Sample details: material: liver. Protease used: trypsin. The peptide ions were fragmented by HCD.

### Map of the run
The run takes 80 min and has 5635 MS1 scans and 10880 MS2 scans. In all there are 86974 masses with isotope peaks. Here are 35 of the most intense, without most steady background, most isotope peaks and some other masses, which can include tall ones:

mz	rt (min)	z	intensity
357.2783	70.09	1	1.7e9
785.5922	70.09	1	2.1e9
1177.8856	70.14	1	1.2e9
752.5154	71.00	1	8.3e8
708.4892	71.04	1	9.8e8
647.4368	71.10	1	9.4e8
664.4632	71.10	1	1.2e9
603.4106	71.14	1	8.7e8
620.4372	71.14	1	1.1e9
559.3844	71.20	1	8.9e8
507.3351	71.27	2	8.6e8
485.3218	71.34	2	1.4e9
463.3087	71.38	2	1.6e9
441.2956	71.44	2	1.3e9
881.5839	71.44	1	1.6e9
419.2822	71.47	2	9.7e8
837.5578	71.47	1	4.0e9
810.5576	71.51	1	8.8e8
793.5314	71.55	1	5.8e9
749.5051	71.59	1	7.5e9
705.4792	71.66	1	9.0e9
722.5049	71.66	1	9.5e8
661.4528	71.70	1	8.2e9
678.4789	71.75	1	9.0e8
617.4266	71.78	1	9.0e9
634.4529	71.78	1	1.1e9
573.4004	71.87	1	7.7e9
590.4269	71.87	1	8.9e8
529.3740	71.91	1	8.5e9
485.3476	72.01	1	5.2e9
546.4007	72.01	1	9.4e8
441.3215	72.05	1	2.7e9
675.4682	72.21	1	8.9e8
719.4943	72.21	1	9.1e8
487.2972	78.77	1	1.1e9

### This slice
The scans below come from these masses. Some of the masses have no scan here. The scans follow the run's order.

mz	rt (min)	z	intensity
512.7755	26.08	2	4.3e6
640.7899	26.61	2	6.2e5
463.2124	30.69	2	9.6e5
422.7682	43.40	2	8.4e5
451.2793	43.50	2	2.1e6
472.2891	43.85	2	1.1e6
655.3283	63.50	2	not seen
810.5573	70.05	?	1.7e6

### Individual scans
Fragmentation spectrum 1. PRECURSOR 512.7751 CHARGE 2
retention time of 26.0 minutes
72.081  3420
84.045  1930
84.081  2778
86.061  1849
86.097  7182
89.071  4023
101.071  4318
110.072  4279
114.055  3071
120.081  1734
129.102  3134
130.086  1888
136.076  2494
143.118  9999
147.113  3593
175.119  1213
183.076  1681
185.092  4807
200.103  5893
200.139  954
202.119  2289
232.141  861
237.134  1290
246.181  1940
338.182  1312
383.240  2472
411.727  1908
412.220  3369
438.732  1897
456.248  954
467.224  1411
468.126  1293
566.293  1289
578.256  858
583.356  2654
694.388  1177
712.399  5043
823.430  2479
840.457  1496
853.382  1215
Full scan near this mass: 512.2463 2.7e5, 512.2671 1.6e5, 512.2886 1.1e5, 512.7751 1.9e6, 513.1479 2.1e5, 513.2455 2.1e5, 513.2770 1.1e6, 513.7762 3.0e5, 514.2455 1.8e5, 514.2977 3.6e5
Peak identities: 86.097: L/I immonium, 200.103: int AQ, 712.399: y6, 185.092: b2, 101.071: Q immonium, 110.072: H immonium, 147.113: y1, 72.081: V immonium, 412.220: y7-NH3++, 129.102: y1-H2O, 114.055: b1, 84.081: K-NH3 immonium, 583.356: y5, 823.430: y7-NH3, 383.240: y3, 246.181: y2, 84.045: E-H2O immonium, 411.727: y7-H2O++, 130.086: y1-NH3, 86.061: a1, 840.457: y7, 467.224: int ESLH, 338.182: int SLH, 237.134: int HV, 694.388: y6-H2O, 456.248: y8++
First choice: [+42.0106]-AAQESLHVK (high)

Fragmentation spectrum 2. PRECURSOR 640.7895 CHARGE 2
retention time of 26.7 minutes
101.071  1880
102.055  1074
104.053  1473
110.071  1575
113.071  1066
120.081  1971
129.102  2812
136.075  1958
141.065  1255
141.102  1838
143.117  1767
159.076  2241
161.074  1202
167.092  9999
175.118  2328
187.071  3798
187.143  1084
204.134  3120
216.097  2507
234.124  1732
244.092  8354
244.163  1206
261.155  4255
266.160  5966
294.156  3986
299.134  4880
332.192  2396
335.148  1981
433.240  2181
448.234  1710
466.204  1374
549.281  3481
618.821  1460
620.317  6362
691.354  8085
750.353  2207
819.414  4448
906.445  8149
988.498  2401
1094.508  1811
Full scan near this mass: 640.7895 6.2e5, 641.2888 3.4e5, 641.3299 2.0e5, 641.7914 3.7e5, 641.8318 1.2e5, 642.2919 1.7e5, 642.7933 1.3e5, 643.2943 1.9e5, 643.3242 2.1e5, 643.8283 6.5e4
Peak identities: 244.092: b3, 906.445: y8, 691.354: y6, 620.317: y5, 819.414: y7, 187.071: b2, 549.281: y4, 216.097: a3, 175.118: y1, 159.076: a2, 335.148: y2, 101.071: Q immonium, 1094.508: y10, 448.234: y3, 104.053: M immonium, 102.055: E immonium
First choice: GEGMSQAATIC[+57.0215]R (high)

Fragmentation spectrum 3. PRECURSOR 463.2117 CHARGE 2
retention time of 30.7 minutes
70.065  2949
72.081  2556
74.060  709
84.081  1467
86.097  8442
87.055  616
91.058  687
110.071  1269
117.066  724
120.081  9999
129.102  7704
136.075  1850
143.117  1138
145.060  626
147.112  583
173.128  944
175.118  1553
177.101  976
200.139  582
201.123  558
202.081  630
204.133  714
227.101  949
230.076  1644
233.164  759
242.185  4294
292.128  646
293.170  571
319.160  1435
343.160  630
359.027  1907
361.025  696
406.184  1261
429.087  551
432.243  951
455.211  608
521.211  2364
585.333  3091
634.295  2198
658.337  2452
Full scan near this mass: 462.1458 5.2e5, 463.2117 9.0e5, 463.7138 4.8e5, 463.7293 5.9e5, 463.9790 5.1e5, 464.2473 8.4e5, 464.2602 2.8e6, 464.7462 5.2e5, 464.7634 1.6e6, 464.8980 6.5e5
Peak identities: 120.081: F immonium, 86.097: L/I immonium, 521.211: y4, 634.295: y5, 175.118: y1, 406.184: y3, 117.066: a2, 292.128: b3, 145.060: b2
First choice: SGFLDC[+57.0215]AR (medium)

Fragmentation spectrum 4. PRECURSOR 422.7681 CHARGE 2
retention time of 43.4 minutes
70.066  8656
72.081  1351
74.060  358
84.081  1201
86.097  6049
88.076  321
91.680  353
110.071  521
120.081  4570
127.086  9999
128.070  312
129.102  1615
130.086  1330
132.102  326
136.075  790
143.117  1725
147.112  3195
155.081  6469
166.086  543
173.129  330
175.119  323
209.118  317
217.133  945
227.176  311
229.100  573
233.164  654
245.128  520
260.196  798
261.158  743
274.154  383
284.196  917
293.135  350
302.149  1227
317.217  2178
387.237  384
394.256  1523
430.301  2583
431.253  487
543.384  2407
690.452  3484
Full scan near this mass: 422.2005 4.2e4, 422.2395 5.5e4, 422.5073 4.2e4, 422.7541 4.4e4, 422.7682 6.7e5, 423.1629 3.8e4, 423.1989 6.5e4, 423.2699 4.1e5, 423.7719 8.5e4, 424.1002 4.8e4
Peak identities: 127.086: a2, 70.066: P immonium, 155.081: b2, 86.097: L/I immonium, 120.081: F immonium, 690.452: y6, 147.112: y1, 430.301: y4, 543.384: y5, 317.217: y3, 129.102: y1-H2O, 394.256: y7++, 130.086: y1-NH3, 302.149: b3, 84.081: K-NH3 immonium, 217.133: int PF-CO, 284.196: int LLG, 260.196: y2, 261.158: int FL, 233.164: int FL-CO, 245.128: int PF, 274.154: a3, 227.176: int LL
First choice: GPFLLGIK (high)

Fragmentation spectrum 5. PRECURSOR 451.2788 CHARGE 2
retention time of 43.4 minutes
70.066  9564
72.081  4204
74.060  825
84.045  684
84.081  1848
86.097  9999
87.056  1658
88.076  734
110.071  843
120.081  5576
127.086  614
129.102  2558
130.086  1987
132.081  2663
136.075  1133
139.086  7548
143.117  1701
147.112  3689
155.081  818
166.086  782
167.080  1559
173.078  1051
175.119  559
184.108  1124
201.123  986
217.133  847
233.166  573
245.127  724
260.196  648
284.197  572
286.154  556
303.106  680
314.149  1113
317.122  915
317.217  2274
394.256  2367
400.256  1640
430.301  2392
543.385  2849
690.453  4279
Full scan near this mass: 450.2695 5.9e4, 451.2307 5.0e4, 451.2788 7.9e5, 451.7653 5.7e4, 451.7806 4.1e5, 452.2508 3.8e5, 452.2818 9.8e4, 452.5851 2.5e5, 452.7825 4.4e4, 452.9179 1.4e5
Relative to scan 4, this peptide measures about 57.02 Da heavier. Shared peaks include that scan's y1, y2, y3, y4, y5, y6 and y7++.
Peak identities: 86.097: L/I immonium, 70.066: P immonium, 120.081: F immonium, 690.453: y6, 147.112: y1, 543.385: y5, 129.102: y1-H2O, 430.301: y4, 394.256: y7++, 317.217: y3, 130.086: y1-NH3, 84.081: K-NH3 immonium, 87.056: a1, 184.108: a2, 217.133: int PF-CO, 245.127: int PF, 260.196: y2, 284.197: int LLG
First choice: [+57.0215]-GPFLLGIK (fairly high)

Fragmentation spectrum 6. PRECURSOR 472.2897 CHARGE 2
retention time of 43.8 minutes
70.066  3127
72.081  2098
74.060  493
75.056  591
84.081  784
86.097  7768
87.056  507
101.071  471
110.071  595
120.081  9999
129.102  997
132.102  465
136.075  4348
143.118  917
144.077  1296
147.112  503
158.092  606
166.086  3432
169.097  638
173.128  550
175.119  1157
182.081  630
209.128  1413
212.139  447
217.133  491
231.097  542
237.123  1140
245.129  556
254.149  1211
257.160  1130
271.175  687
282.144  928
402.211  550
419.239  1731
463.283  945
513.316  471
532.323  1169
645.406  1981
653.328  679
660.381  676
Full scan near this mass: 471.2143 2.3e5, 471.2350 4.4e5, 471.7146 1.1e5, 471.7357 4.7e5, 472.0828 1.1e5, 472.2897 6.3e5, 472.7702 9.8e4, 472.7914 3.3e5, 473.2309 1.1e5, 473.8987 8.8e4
Peak identities: 120.081: F immonium, 86.097: L/I immonium, 70.066: P immonium, 645.406: y5, 419.239: y3, 532.323: y4, 175.119: y1, 463.283: parent-H2O++, 282.144: b2-NH3, 271.175: a2, 158.092: a1, 245.129: int PF, 402.211: y3-NH3, 217.133: int PF-CO, 101.071: Q immonium
First choice: [+57.0215]-QILLPFR (medium)

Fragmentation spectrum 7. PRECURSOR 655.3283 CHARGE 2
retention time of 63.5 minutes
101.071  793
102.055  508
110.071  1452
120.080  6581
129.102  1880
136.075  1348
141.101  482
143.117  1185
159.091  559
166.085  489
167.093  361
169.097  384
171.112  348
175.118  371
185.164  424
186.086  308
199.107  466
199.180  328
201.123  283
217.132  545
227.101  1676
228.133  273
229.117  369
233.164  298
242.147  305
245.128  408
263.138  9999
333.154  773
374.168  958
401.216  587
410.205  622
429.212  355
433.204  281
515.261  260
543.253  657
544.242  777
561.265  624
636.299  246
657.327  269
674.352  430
Peak identities: 263.138: y2, 120.080: F immonium, 227.101: int PE, 374.168: int PEF, 101.071: a1, 544.242: b5-NH3, 333.154: b3, 543.253: b5-H2O, 561.265: b5, 410.205: y3, 102.055: E immonium, 166.085: y1, 199.107: int PE-CO, 674.352: b6, 245.128: y2-H2O, 229.117: int ID, 429.212: b4-NH3, 186.086: b2, 201.123: int ID-CO, 433.204: int GFID, 657.327: b6-NH3, 636.299: y5
First choice: QGFIDLPEFPF (high)

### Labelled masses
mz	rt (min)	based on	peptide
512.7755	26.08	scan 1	[+42.0106]-AAQESLHVK
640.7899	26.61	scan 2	GEGMSQAATIC[+57.0215]R
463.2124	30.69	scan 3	SGFLDC[+57.0215]AR (uncertain)
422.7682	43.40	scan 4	GPFLLGIK
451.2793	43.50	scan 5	[+57.0215]-GPFLLGIK
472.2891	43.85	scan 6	[+57.0215]-QILLPFR (uncertain)
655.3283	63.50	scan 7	QGFIDLPEFPF
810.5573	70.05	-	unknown